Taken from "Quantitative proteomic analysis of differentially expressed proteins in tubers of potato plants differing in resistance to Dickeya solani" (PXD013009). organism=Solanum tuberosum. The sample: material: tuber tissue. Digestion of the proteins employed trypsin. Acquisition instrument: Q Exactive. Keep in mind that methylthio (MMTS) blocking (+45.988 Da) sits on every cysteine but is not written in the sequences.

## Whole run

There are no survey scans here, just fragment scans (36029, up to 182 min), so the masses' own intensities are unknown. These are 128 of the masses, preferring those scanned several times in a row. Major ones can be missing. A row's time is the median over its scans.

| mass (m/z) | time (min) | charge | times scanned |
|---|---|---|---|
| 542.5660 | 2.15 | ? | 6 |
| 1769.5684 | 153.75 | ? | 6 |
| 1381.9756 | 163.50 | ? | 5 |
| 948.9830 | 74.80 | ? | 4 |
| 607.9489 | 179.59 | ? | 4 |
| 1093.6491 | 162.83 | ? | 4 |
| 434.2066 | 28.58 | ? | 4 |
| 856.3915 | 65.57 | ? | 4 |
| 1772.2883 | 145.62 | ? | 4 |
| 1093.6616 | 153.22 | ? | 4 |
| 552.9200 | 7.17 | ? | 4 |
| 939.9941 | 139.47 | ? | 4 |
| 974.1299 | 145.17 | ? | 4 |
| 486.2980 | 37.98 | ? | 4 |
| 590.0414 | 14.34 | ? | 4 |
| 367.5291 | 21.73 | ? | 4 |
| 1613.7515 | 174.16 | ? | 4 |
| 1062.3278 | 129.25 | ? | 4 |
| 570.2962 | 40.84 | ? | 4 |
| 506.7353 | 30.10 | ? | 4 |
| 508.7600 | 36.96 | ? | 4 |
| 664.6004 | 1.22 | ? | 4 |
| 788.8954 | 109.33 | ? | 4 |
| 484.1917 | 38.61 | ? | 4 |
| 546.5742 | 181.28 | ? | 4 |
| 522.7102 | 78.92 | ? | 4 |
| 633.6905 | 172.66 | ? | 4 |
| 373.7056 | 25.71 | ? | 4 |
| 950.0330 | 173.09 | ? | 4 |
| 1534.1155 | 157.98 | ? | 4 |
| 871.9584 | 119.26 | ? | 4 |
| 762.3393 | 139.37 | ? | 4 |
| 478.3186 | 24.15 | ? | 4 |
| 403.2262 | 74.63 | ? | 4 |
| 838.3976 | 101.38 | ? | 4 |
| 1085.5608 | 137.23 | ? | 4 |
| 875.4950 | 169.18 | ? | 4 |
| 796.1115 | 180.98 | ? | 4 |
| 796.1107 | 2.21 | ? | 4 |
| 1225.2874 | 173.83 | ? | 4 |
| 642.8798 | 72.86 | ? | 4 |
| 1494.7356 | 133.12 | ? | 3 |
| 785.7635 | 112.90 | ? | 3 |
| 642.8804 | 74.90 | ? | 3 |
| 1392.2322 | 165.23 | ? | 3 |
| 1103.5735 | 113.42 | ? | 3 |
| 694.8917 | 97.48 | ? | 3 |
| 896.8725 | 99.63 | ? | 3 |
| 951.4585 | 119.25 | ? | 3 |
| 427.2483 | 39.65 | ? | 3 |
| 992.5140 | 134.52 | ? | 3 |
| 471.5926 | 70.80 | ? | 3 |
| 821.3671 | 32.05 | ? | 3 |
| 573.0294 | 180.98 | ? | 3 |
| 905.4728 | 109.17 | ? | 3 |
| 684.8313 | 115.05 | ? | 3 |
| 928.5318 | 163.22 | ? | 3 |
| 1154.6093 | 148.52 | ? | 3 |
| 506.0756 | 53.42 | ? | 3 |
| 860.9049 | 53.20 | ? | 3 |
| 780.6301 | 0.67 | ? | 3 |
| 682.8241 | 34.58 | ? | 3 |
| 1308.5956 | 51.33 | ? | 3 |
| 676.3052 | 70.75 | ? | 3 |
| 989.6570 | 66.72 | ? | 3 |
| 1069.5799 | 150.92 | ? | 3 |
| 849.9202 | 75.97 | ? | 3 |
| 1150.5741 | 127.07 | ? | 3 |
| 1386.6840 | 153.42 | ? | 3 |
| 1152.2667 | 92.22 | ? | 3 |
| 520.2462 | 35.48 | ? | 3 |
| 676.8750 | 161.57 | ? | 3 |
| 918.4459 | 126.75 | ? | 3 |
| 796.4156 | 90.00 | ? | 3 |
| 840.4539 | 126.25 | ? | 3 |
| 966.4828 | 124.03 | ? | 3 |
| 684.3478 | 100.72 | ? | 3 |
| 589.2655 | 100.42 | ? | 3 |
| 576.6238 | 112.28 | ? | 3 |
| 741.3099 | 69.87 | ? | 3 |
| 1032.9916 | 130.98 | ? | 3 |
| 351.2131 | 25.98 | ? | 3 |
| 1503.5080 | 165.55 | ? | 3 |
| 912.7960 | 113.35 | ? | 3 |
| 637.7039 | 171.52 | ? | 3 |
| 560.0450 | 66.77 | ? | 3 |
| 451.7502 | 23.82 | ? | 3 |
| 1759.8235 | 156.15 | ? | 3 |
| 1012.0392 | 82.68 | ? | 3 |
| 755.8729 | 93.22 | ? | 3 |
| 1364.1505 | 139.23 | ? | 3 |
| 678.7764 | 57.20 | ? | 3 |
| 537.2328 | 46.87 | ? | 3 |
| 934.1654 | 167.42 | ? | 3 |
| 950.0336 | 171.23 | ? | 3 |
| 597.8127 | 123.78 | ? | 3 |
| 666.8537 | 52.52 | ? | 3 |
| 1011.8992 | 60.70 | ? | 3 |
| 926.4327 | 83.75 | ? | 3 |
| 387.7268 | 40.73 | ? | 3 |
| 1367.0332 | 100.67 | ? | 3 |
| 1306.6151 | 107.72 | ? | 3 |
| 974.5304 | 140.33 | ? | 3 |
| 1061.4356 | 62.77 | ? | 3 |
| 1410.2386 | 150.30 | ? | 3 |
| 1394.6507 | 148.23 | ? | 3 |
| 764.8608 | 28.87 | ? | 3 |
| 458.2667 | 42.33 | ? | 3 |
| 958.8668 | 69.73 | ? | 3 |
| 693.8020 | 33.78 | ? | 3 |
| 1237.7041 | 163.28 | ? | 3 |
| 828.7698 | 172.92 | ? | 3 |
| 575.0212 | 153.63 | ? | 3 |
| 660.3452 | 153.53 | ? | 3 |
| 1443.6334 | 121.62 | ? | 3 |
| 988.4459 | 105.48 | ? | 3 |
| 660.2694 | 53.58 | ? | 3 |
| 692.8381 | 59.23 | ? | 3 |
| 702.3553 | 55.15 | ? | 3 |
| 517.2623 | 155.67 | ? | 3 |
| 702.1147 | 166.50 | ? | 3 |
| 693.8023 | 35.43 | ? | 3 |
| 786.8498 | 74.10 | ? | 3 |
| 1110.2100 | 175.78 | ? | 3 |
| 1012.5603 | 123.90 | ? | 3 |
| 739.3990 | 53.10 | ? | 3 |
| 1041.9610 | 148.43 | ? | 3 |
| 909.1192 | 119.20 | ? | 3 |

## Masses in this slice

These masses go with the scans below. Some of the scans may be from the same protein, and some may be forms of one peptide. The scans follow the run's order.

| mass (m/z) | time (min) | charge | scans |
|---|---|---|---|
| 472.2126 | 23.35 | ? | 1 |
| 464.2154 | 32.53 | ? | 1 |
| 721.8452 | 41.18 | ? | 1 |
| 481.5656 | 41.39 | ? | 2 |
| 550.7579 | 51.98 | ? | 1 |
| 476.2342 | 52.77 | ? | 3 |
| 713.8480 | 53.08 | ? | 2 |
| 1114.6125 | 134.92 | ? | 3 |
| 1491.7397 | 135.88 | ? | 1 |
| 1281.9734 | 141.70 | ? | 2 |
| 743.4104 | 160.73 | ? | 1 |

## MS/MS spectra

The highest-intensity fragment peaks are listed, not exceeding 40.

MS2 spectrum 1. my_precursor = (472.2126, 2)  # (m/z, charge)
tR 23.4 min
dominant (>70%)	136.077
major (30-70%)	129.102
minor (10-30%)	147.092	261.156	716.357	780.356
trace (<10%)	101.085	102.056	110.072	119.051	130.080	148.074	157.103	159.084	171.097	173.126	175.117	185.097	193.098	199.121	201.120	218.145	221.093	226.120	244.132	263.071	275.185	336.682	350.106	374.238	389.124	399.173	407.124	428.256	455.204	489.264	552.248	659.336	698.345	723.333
Suggested sequence: YGSM(ox)DLNK (confidence 0.99)
From: Alpha-1,4 glucan phosphorylase L-1 isozyme, chloroplastic/amyloplastic (P04045)
Fragment matches: 136.077 [Imm-Y]; 129.102 [y1-H2O+]; 716.357 [y7-CH4SO+]; 780.356 [y7+]; 261.156 [y2+]; 221.093 [b2+]; 193.098 [a2+]; 489.264 [y4+]; 659.336 [y6-CH4SO+]; 374.238 [y3+]; 723.333 [y6+]; 244.132 [y2-NH3+]; 407.124 [int(GSM(ox)D)]; 263.071 [int(M(ox)D)]

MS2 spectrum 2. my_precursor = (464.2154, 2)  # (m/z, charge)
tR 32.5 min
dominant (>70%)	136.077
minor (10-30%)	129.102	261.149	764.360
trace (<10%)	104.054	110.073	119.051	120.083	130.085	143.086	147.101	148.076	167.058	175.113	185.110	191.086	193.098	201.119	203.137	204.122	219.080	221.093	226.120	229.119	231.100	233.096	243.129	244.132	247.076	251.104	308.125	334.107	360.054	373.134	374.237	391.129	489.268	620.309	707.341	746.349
Relative to scan 1, this peptide measures about 15.99 Da lighter. Recurring here: scan 1's b2+, y3+ and y4+. Moved by the same mass: that scan's y6+ to 707.341, y7+ to 764.360.
Suggested sequence: YGSMDLNK (confidence 0.99)
From: Alpha-1,4 glucan phosphorylase L-1 isozyme, chloroplastic/amyloplastic (P04045)
Fragment matches: 136.077 [Imm-Y]; 129.102 [y1-H2O+]; 764.360 [y7+]; 221.093 [b2+]; 193.098 [a2+]; 489.268 [y4+]; 374.237 [y3+]; 334.107 [int(SMD)]; 707.341 [y6+]; 130.085 [y1-NH3+]; 391.129 [int(GSMD)]; 244.132 [y2-NH3+]; 104.054 [Imm-M]; 247.076 [int(MD)]; 746.349 [y7-H2O+]; 620.309 [y5+]; 308.125 [b3+]; 191.086 [int(SM-CO)]; 219.080 [int(SM)]; 229.119 [int(DL)]

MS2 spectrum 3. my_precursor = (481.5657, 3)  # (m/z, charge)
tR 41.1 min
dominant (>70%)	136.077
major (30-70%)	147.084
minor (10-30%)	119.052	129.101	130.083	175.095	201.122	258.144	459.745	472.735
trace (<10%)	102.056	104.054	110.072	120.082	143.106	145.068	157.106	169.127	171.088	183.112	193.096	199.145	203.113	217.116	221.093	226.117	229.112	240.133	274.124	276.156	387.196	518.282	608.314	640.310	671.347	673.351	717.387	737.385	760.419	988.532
Compared with scan 1, this peptide measures about 499.26 Da heavier. Recurring here: scan 1's b2+. Shifted by that mass: that scan's y2+ to 760.419 (y6+ here), y4+ to 988.532 (y8+ here).
Suggested sequence: YGSM(ox)DLNKLEEK (confidence 0.99)
From: Alpha-1,4 glucan phosphorylase L-1 isozyme, chloroplastic/amyloplastic (P04045)
Fragment matches: 136.077 [Imm-Y]; 129.101 [y1-H2O+]; 258.144 [y2-H2O+]; 276.156 [y2+]; 608.314 [y11-CH4SO++]; 102.056 [Imm-E]; 518.282 [y4+]; 760.419 [y6+]; 104.054 [Imm-M]; 640.310 [y11++]; 988.532 [y8+]; 221.093 [b2+]; 193.096 [a2+]

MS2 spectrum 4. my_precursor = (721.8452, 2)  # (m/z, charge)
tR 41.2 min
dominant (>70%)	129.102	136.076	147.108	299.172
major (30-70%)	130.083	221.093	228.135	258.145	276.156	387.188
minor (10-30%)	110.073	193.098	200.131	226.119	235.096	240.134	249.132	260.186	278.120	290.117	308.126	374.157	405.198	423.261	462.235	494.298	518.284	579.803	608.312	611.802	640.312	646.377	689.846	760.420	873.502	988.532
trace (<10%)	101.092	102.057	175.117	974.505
Same neutral mass as scan 3, at another charge and at about the same time. Shared peaks include scan 3's b2+, y2+, y4+, y6+, y8+ and y11++.
Suggested sequence: YGSM(ox)DLNKLEEK (confidence 0.99)
From: Alpha-1,4 glucan phosphorylase L-1 isozyme, chloroplastic/amyloplastic (P04045)
Fragment matches: 136.076 [Imm-Y]; 129.102 [y1-H2O+]; 228.135 [int(LN)]; 258.145 [y2-H2O+]; 276.156 [y2+]; 221.093 [b2+]; 387.188 [y3-H2O+]; 689.846 [precursor-CH4SO++]; 988.532 [y8+]; 518.284 [y4+]; 760.420 [y6+]; 873.502 [y7+]; 405.198 [y3+]; 308.126 [b3+]; 640.312 [y11++]; 608.312 [y11-CH4SO++]; 579.803 [y10-CH4SO++]; 290.117 [b3-H2O+]; 646.377 [y5+]; 611.802 [y10++]; 193.098 [a2+]

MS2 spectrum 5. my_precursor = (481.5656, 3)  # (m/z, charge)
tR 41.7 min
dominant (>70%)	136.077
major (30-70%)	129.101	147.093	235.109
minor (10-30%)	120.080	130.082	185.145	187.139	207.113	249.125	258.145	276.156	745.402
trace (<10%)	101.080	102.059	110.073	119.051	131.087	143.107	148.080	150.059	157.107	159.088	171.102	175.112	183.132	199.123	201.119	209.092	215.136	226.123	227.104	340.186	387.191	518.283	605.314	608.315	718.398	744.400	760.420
Same precursor as scan 3. Recurring here: that scan's y2+, y4+ and y6+.
Suggested sequence: YGSM(ox)DLNKLEEK (confidence 0.90)
From: Alpha-1,4 glucan phosphorylase L-1 isozyme, chloroplastic/amyloplastic (P04045)
Fragment matches: 136.077 [Imm-Y]; 129.101 [y1-H2O+]; 258.145 [y2-H2O+]; 276.156 [y2+]; 518.283 [y4+]; 387.191 [y3-H2O+]; 760.420 [y6+]

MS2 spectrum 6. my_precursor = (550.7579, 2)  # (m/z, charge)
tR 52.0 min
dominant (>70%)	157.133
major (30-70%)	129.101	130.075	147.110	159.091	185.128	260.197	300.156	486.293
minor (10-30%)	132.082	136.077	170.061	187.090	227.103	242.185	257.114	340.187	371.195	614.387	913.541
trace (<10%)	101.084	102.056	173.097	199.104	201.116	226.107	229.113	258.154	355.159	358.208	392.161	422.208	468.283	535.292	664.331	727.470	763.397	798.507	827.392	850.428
Suggested sequence: WSYELM(ox)QK (confidence 0.99)
From: Alpha-1,4 glucan phosphorylase L-1 isozyme, chloroplastic/amyloplastic (P04045)
Fragment matches: 129.101 [y1-H2O+]; 159.091 [Imm-W]; 147.110 [y1+]; 136.077 [Imm-Y]; 422.208 [y3+]; 850.428 [y7-CH4SO+]; 763.397 [y6-CH4SO+]; 535.292 [y4+]; 358.208 [y3-CH4SO+]; 827.392 [y6+]; 664.331 [y5+]
Further peaks fit a co-eluting peptide: ALDALKPELK (2+, m/z 549.33): 185.128 [b2+]; 260.197 [y2+]; 300.156 [b3+]; 486.293 [y4+]; 614.387 [y5+]; 727.470 [y6+]; 798.507 [y7+]

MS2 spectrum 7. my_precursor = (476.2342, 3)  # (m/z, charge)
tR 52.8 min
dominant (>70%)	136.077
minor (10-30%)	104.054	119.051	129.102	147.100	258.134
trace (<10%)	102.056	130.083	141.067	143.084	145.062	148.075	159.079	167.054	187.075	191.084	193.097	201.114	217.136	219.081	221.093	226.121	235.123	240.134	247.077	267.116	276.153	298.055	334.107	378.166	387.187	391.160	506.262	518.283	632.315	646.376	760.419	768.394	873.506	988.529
Relative to scan 5, the neutral mass is about 15.99 Da lighter. Recurring here: that scan's y2+, y4+ and y6+.
Suggested sequence: YGSMDLNKLEEK (confidence 0.99)
From: Alpha-1,4 glucan phosphorylase L-1 isozyme, chloroplastic/amyloplastic (P04045)
Fragment matches: 136.077 [Imm-Y]; 104.054 [Imm-M]; 129.102 [y1-H2O+]; 988.529 [y8+]; 276.153 [y2+]; 760.419 [y6+]; 221.093 [b2+]; 518.283 [y4+]; 191.084 [int(SM-CO)]; 193.097 [a2+]; 387.187 [y3-H2O+]; 873.506 [y7+]; 632.315 [y11++]; 102.056 [Imm-E]; 334.107 [int(SMD)]; 646.376 [y5+]; 219.081 [int(SM)]; 145.062 [int(GS)]

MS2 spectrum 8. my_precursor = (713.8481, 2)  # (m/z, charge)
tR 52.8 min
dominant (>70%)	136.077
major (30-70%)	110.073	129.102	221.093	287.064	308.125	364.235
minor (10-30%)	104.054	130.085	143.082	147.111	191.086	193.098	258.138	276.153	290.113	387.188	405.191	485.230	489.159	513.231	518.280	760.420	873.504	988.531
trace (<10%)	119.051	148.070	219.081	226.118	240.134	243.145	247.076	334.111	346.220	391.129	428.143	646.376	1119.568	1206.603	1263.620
Same neutral mass as scan 7, in a different charge state and at about the same time. The peaks in common include that scan's b2+, y2+, y4+, y5+, y6+, y7+ and y8+.
Suggested sequence: YGSMDLNKLEEK (confidence 0.99)
From: Alpha-1,4 glucan phosphorylase L-1 isozyme, chloroplastic/amyloplastic (P04045)
Fragment matches: 136.077 [Imm-Y]; 221.093 [b2+]; 129.102 [y1-H2O+]; 308.125 [b3+]; 147.111 [y1+]; 988.531 [y8+]; 276.153 [y2+]; 130.085 [y1-NH3+]; 760.420 [y6+]; 873.504 [y7+]; 518.280 [y4+]; 387.188 [y3-H2O+]; 290.113 [b3-H2O+]; 193.098 [a2+]; 104.054 [Imm-M]; 405.191 [y3+]; 191.086 [int(SM-CO)]; 646.376 [y5+]; 1263.620 [y11+]; 1119.568 [y9+]; 243.145 [int(NK)]; 1206.603 [y10+]; 219.081 [int(SM)]; 247.076 [int(MD)]; 391.129 [int(GSMD)]

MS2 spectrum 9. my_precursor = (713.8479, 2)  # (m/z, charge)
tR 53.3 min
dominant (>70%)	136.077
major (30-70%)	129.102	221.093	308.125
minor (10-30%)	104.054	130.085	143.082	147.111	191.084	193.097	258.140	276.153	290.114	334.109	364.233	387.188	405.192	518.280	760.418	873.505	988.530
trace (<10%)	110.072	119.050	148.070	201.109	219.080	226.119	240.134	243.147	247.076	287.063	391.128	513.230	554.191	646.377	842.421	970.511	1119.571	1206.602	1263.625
The same precursor as scan 8. The peaks in common include scan 8's y4+, y5+, y6+, y7+, y8+, y9+, y10+ and y11+.
Suggested sequence: YGSMDLNKLEEK (confidence 0.99)
From: Alpha-1,4 glucan phosphorylase L-1 isozyme, chloroplastic/amyloplastic (P04045)
Fragment matches: 136.077 [Imm-Y]; 221.093 [b2+]; 308.125 [b3+]; 129.102 [y1-H2O+]; 258.140 [y2-H2O+]; 147.111 [y1+]; 988.530 [y8+]; 276.153 [y2+]; 130.085 [y1-NH3+]; 760.418 [y6+]; 873.505 [y7+]; 518.280 [y4+]; 104.054 [Imm-M]; 290.114 [b3-H2O+]; 387.188 [y3-H2O+]; 193.097 [a2+]; 334.109 [int(SMD)]; 405.192 [y3+]; 191.084 [int(SM-CO)]; 1263.625 [y11+]; 646.377 [y5+]; 1119.571 [y9+]; 243.147 [int(NK)]; 1206.602 [y10+]; 219.080 [int(SM)]; 554.191 [b5+]; 391.128 [int(GSMD)]; 247.076 [int(MD)]; 970.511 [y8-H2O+]

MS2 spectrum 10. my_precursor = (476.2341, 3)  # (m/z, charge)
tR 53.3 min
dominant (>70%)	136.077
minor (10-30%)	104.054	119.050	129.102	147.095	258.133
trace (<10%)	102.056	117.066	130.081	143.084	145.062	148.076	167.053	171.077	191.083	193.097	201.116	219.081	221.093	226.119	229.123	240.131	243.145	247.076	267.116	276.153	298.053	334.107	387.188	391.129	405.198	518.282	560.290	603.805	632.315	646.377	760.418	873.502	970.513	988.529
The same precursor as scan 7. Shared peaks include scan 7's b2+, y2+, y4+, y5+, y6+, y7+, y8+ and y11++.
Suggested sequence: YGSMDLNKLEEK (confidence 0.99)
From: Alpha-1,4 glucan phosphorylase L-1 isozyme, chloroplastic/amyloplastic (P04045)
Fragment matches: 136.077 [Imm-Y]; 104.054 [Imm-M]; 129.102 [y1-H2O+]; 988.529 [y8+]; 276.153 [y2+]; 760.418 [y6+]; 191.083 [int(SM-CO)]; 518.282 [y4+]; 221.093 [b2+]; 193.097 [a2+]; 873.502 [y7+]; 387.188 [y3-H2O+]; 632.315 [y11++]; 646.377 [y5+]; 247.076 [int(MD)]; 334.107 [int(SMD)]; 145.062 [int(GS)]; 219.081 [int(SM)]; 560.290 [y9++]; 117.066 [int(GS-CO)]; 391.129 [int(GSMD)]; 405.198 [y3+]; 603.805 [y10++]; 970.513 [y8-H2O+]; 102.056 [Imm-E]; 243.145 [int(NK)]

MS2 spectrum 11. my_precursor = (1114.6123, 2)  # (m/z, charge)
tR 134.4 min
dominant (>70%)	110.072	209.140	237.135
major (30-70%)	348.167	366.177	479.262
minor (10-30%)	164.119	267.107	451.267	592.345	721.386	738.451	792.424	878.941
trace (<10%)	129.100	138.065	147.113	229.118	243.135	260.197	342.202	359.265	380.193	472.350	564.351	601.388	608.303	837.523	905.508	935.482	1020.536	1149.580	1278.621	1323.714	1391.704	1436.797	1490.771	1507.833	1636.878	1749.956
Suggested sequence: HVEIIEAIDEELVHEIVLK (confidence 0.99)
From: Alpha-1,4 glucan phosphorylase L-1 isozyme, chloroplastic/amyloplastic (P04045)
Fragment matches: 237.135 [b2+]; 209.140 [a2+]; 110.072 [Imm-H]; 479.262 [b4+]; 348.167 [b3-H2O+]; 366.177 [b3+]; 592.345 [b5+]; 721.386 [b6+]; 738.451 [y6+]; 792.424 [b7+]; 451.267 [a4+]; 878.941 [b15++]; 267.107 [int(HE)]; 564.351 [a5+]; 905.508 [b8+]; 359.265 [y3+]; 472.350 [y4+]; 380.193 [int(HEI)]; 1323.714 [y11+]; 342.202 [int(VEI)]; 260.197 [y2+]; 243.135 [int(EI)]; 1278.621 [b11+]; 601.388 [y5+]; 229.118 [int(VE)]; 147.113 [y1+]; 1636.878 [y14+]; 1490.771 [b13+]; 1391.704 [b12+]; 1507.833 [y13+]; 1436.797 [y12+]; 935.482 [b16++]; 1749.956 [y15+]; 1149.580 [b10+]; 1020.536 [b9+]; 837.523 [y7+]

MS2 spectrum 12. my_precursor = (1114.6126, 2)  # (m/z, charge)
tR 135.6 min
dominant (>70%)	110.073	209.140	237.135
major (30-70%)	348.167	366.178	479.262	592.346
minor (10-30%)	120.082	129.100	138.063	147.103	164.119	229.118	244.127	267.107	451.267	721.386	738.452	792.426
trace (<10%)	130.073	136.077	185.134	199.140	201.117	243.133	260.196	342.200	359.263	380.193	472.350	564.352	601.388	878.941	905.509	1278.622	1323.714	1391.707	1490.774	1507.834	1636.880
The same precursor as scan 11. Shared peaks include that scan's y2+, y3+, y4+, y5+, y6+, y11+, y13+ and y14+.
Suggested sequence: HVEIIEAIDEELVHEIVLK (confidence 0.99)
From: Alpha-1,4 glucan phosphorylase L-1 isozyme, chloroplastic/amyloplastic (P04045)
Fragment matches: 237.135 [b2+]; 209.140 [a2+]; 110.073 [Imm-H]; 479.262 [b4+]; 348.167 [b3-H2O+]; 366.178 [b3+]; 592.346 [b5+]; 792.426 [b7+]; 738.452 [y6+]; 721.386 [b6+]; 451.267 [a4+]; 267.107 [int(HE)]; 229.118 [int(VE)]; 878.941 [b15++]; 359.263 [y3+]; 472.350 [y4+]; 380.193 [int(HEI)]; 243.133 [int(EI)]; 260.196 [y2+]; 905.509 [b8+]; 564.352 [a5+]; 342.200 [int(VEI)]; 601.388 [y5+]; 1323.714 [y11+]; 1278.622 [b11+]; 1490.774 [b13+]; 1507.834 [y13+]; 1636.880 [y14+]; 1391.707 [b12+]

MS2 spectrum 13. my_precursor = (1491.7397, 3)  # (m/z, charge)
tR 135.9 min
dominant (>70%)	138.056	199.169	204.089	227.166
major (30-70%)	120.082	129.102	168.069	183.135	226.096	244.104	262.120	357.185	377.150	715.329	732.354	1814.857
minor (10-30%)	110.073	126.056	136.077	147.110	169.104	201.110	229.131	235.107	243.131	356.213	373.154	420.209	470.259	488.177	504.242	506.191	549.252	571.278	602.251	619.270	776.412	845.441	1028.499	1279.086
Suggested sequence: ILENFDLPSSVAELFIKPEISVDDDTETVEVHDKVEASDK (confidence 0.90)
From: Alpha-1,4 glucan phosphorylase L-1 isozyme, chloroplastic/amyloplastic (P04045)
Fragment matches: 120.082 [Imm-F]; 732.354 [b6+]; 1814.857 [y33++]; 129.102 [y1-H2O+]; 715.329 [b6-NH3+]; 1028.499 [y9+]; 147.110 [y1+]; 776.412 [y7+]; 845.441 [b7+]; 110.073 [Imm-H]; 549.252 [y5+]; 470.259 [b4+]; 1279.086 [y23++]; 356.213 [b3+]; 504.242 [int(LENF)]; 506.191 [int(ENFD)]; 420.209 [y4+]

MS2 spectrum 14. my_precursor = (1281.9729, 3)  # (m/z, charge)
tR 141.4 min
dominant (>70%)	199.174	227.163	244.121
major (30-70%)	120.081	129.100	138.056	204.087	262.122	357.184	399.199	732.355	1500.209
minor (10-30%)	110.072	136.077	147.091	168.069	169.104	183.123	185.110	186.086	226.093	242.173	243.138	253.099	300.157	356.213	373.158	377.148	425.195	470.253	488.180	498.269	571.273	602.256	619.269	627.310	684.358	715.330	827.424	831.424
Relative to scan 13, the neutral mass is about 629.30 Da lighter. Recurring here: that scan's b3+, b4+ and b6+. Moved by the same mass: scan 13's y9+ to 399.199 (y3+ here).
Suggested sequence: ILENFDLPSSVAELFIKPEISVDDDTETVEVHDK (confidence 0.60); other (confidence 0.40)
From: Alpha-1,4 glucan phosphorylase L-1 isozyme, chloroplastic/amyloplastic (P04045), if the peptide is right
Fragment matches: 129.100 [y1-H2O+]; 399.199 [y3+]; 120.081 [Imm-F]; 732.355 [b6+]; 571.273 [int(PSSVAE)]; 715.330 [b6-NH3+]; 356.213 [b3+]; 498.269 [y4+]; 110.072 [Imm-H]; 300.157 [int(VAE)]; 627.310 [y5+]; 470.253 [b4+]; 827.424 [y7+]

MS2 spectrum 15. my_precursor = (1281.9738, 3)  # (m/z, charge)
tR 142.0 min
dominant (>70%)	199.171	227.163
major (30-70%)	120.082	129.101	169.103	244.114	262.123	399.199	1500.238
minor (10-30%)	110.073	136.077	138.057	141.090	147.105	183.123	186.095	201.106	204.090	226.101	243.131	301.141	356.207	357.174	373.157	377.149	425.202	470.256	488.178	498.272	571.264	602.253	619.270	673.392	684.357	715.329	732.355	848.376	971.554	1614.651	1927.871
Against scan 13, this peptide measures about 629.30 Da lighter. Recurring here: scan 13's b4+ and b6+. Moved by the same mass, divided by the ion's charge: that scan's y9+ to 399.199 (y3+ here), y33++ to 1500.238 (y27++ here).
Suggested sequence: ILENFDLPSSVAELFIKPEISVDDDTETVEVHDK (confidence 0.60); other (confidence 0.40)
From: Alpha-1,4 glucan phosphorylase L-1 isozyme, chloroplastic/amyloplastic (P04045), if the peptide is right
Fragment matches: 129.101 [y1-H2O+]; 1500.238 [y27++]; 120.082 [Imm-F]; 399.199 [y3+]; 732.355 [b6+]; 715.329 [b6-NH3+]; 110.073 [Imm-H]; 357.174 [int(LEN)]; 498.272 [y4+]; 1927.871 [y17+]; 470.256 [b4+]

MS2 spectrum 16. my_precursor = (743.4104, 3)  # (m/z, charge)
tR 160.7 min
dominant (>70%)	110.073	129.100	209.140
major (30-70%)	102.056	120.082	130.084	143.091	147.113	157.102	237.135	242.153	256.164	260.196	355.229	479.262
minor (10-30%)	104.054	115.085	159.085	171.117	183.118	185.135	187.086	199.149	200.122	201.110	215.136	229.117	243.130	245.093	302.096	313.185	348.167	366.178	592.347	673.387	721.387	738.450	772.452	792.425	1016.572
The same neutral mass as scan 11, in a different charge state, but 26 min later. Shared peaks include that scan's b3+, b4+, b5+, b6+, b7+, y1+, y2+ and y6+.
Suggested sequence: HVEIIEAIDEELVHEIVLK (confidence 0.99)
From: Alpha-1,4 glucan phosphorylase L-1 isozyme, chloroplastic/amyloplastic (P04045)
Fragment matches: 110.073 [Imm-H]; 209.140 [a2+]; 237.135 [b2+]; 147.113 [y1+]; 479.262 [b4+]; 260.196 [y2+]; 102.056 [Imm-E]; 792.425 [b7+]; 229.117 [int(VE)]; 592.347 [b5+]; 738.450 [y6+]; 721.387 [b6+]; 348.167 [b3-H2O+]; 366.178 [b3+]

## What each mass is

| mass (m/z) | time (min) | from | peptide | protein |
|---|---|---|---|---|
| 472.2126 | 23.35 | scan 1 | YGSM(ox)DLNK | Alpha-1,4 glucan phosphorylase L-1 isozyme, chloroplastic/amyloplastic (P04045) |
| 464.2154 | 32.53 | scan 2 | YGSMDLNK | Alpha-1,4 glucan phosphorylase L-1 isozyme, chloroplastic/amyloplastic (P04045) |
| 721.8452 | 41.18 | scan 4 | YGSM(ox)DLNKLEEK | Alpha-1,4 glucan phosphorylase L-1 isozyme, chloroplastic/amyloplastic (P04045) |
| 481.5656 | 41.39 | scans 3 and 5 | YGSM(ox)DLNKLEEK | Alpha-1,4 glucan phosphorylase L-1 isozyme, chloroplastic/amyloplastic (P04045) |
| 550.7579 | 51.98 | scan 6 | WSYELM(ox)QK | Alpha-1,4 glucan phosphorylase L-1 isozyme, chloroplastic/amyloplastic (P04045) |
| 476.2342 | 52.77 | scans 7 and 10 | YGSMDLNKLEEK | Alpha-1,4 glucan phosphorylase L-1 isozyme, chloroplastic/amyloplastic (P04045) |
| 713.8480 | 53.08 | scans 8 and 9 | YGSMDLNKLEEK | Alpha-1,4 glucan phosphorylase L-1 isozyme, chloroplastic/amyloplastic (P04045) |
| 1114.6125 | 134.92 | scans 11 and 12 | HVEIIEAIDEELVHEIVLK | Alpha-1,4 glucan phosphorylase L-1 isozyme, chloroplastic/amyloplastic (P04045) |
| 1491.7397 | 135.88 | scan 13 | ILENFDLPSSVAELFIKPEISVDDDTETVEVHDKVEASDK | Alpha-1,4 glucan phosphorylase L-1 isozyme, chloroplastic/amyloplastic (P04045) |
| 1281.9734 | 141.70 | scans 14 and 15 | ILENFDLPSSVAELFIKPEISVDDDTETVEVHDK (uncertain) | Alpha-1,4 glucan phosphorylase L-1 isozyme, chloroplastic/amyloplastic (P04045), if the peptide is right |
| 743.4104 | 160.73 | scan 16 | HVEIIEAIDEELVHEIVLK | Alpha-1,4 glucan phosphorylase L-1 isozyme, chloroplastic/amyloplastic (P04045) |

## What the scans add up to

- Scans 1, 2, 3, 4, 5, 6, 7, 8, 9, 10, 11, 12, 13 and 16: 5 peptides of Alpha-1,4 glucan phosphorylase L-1 isozyme, chloroplastic/amyloplastic (P04045). These scans cover residues 436-443, 448-478 and 484-523 of its 966 residues. Scans 14 and 15 may belong here too.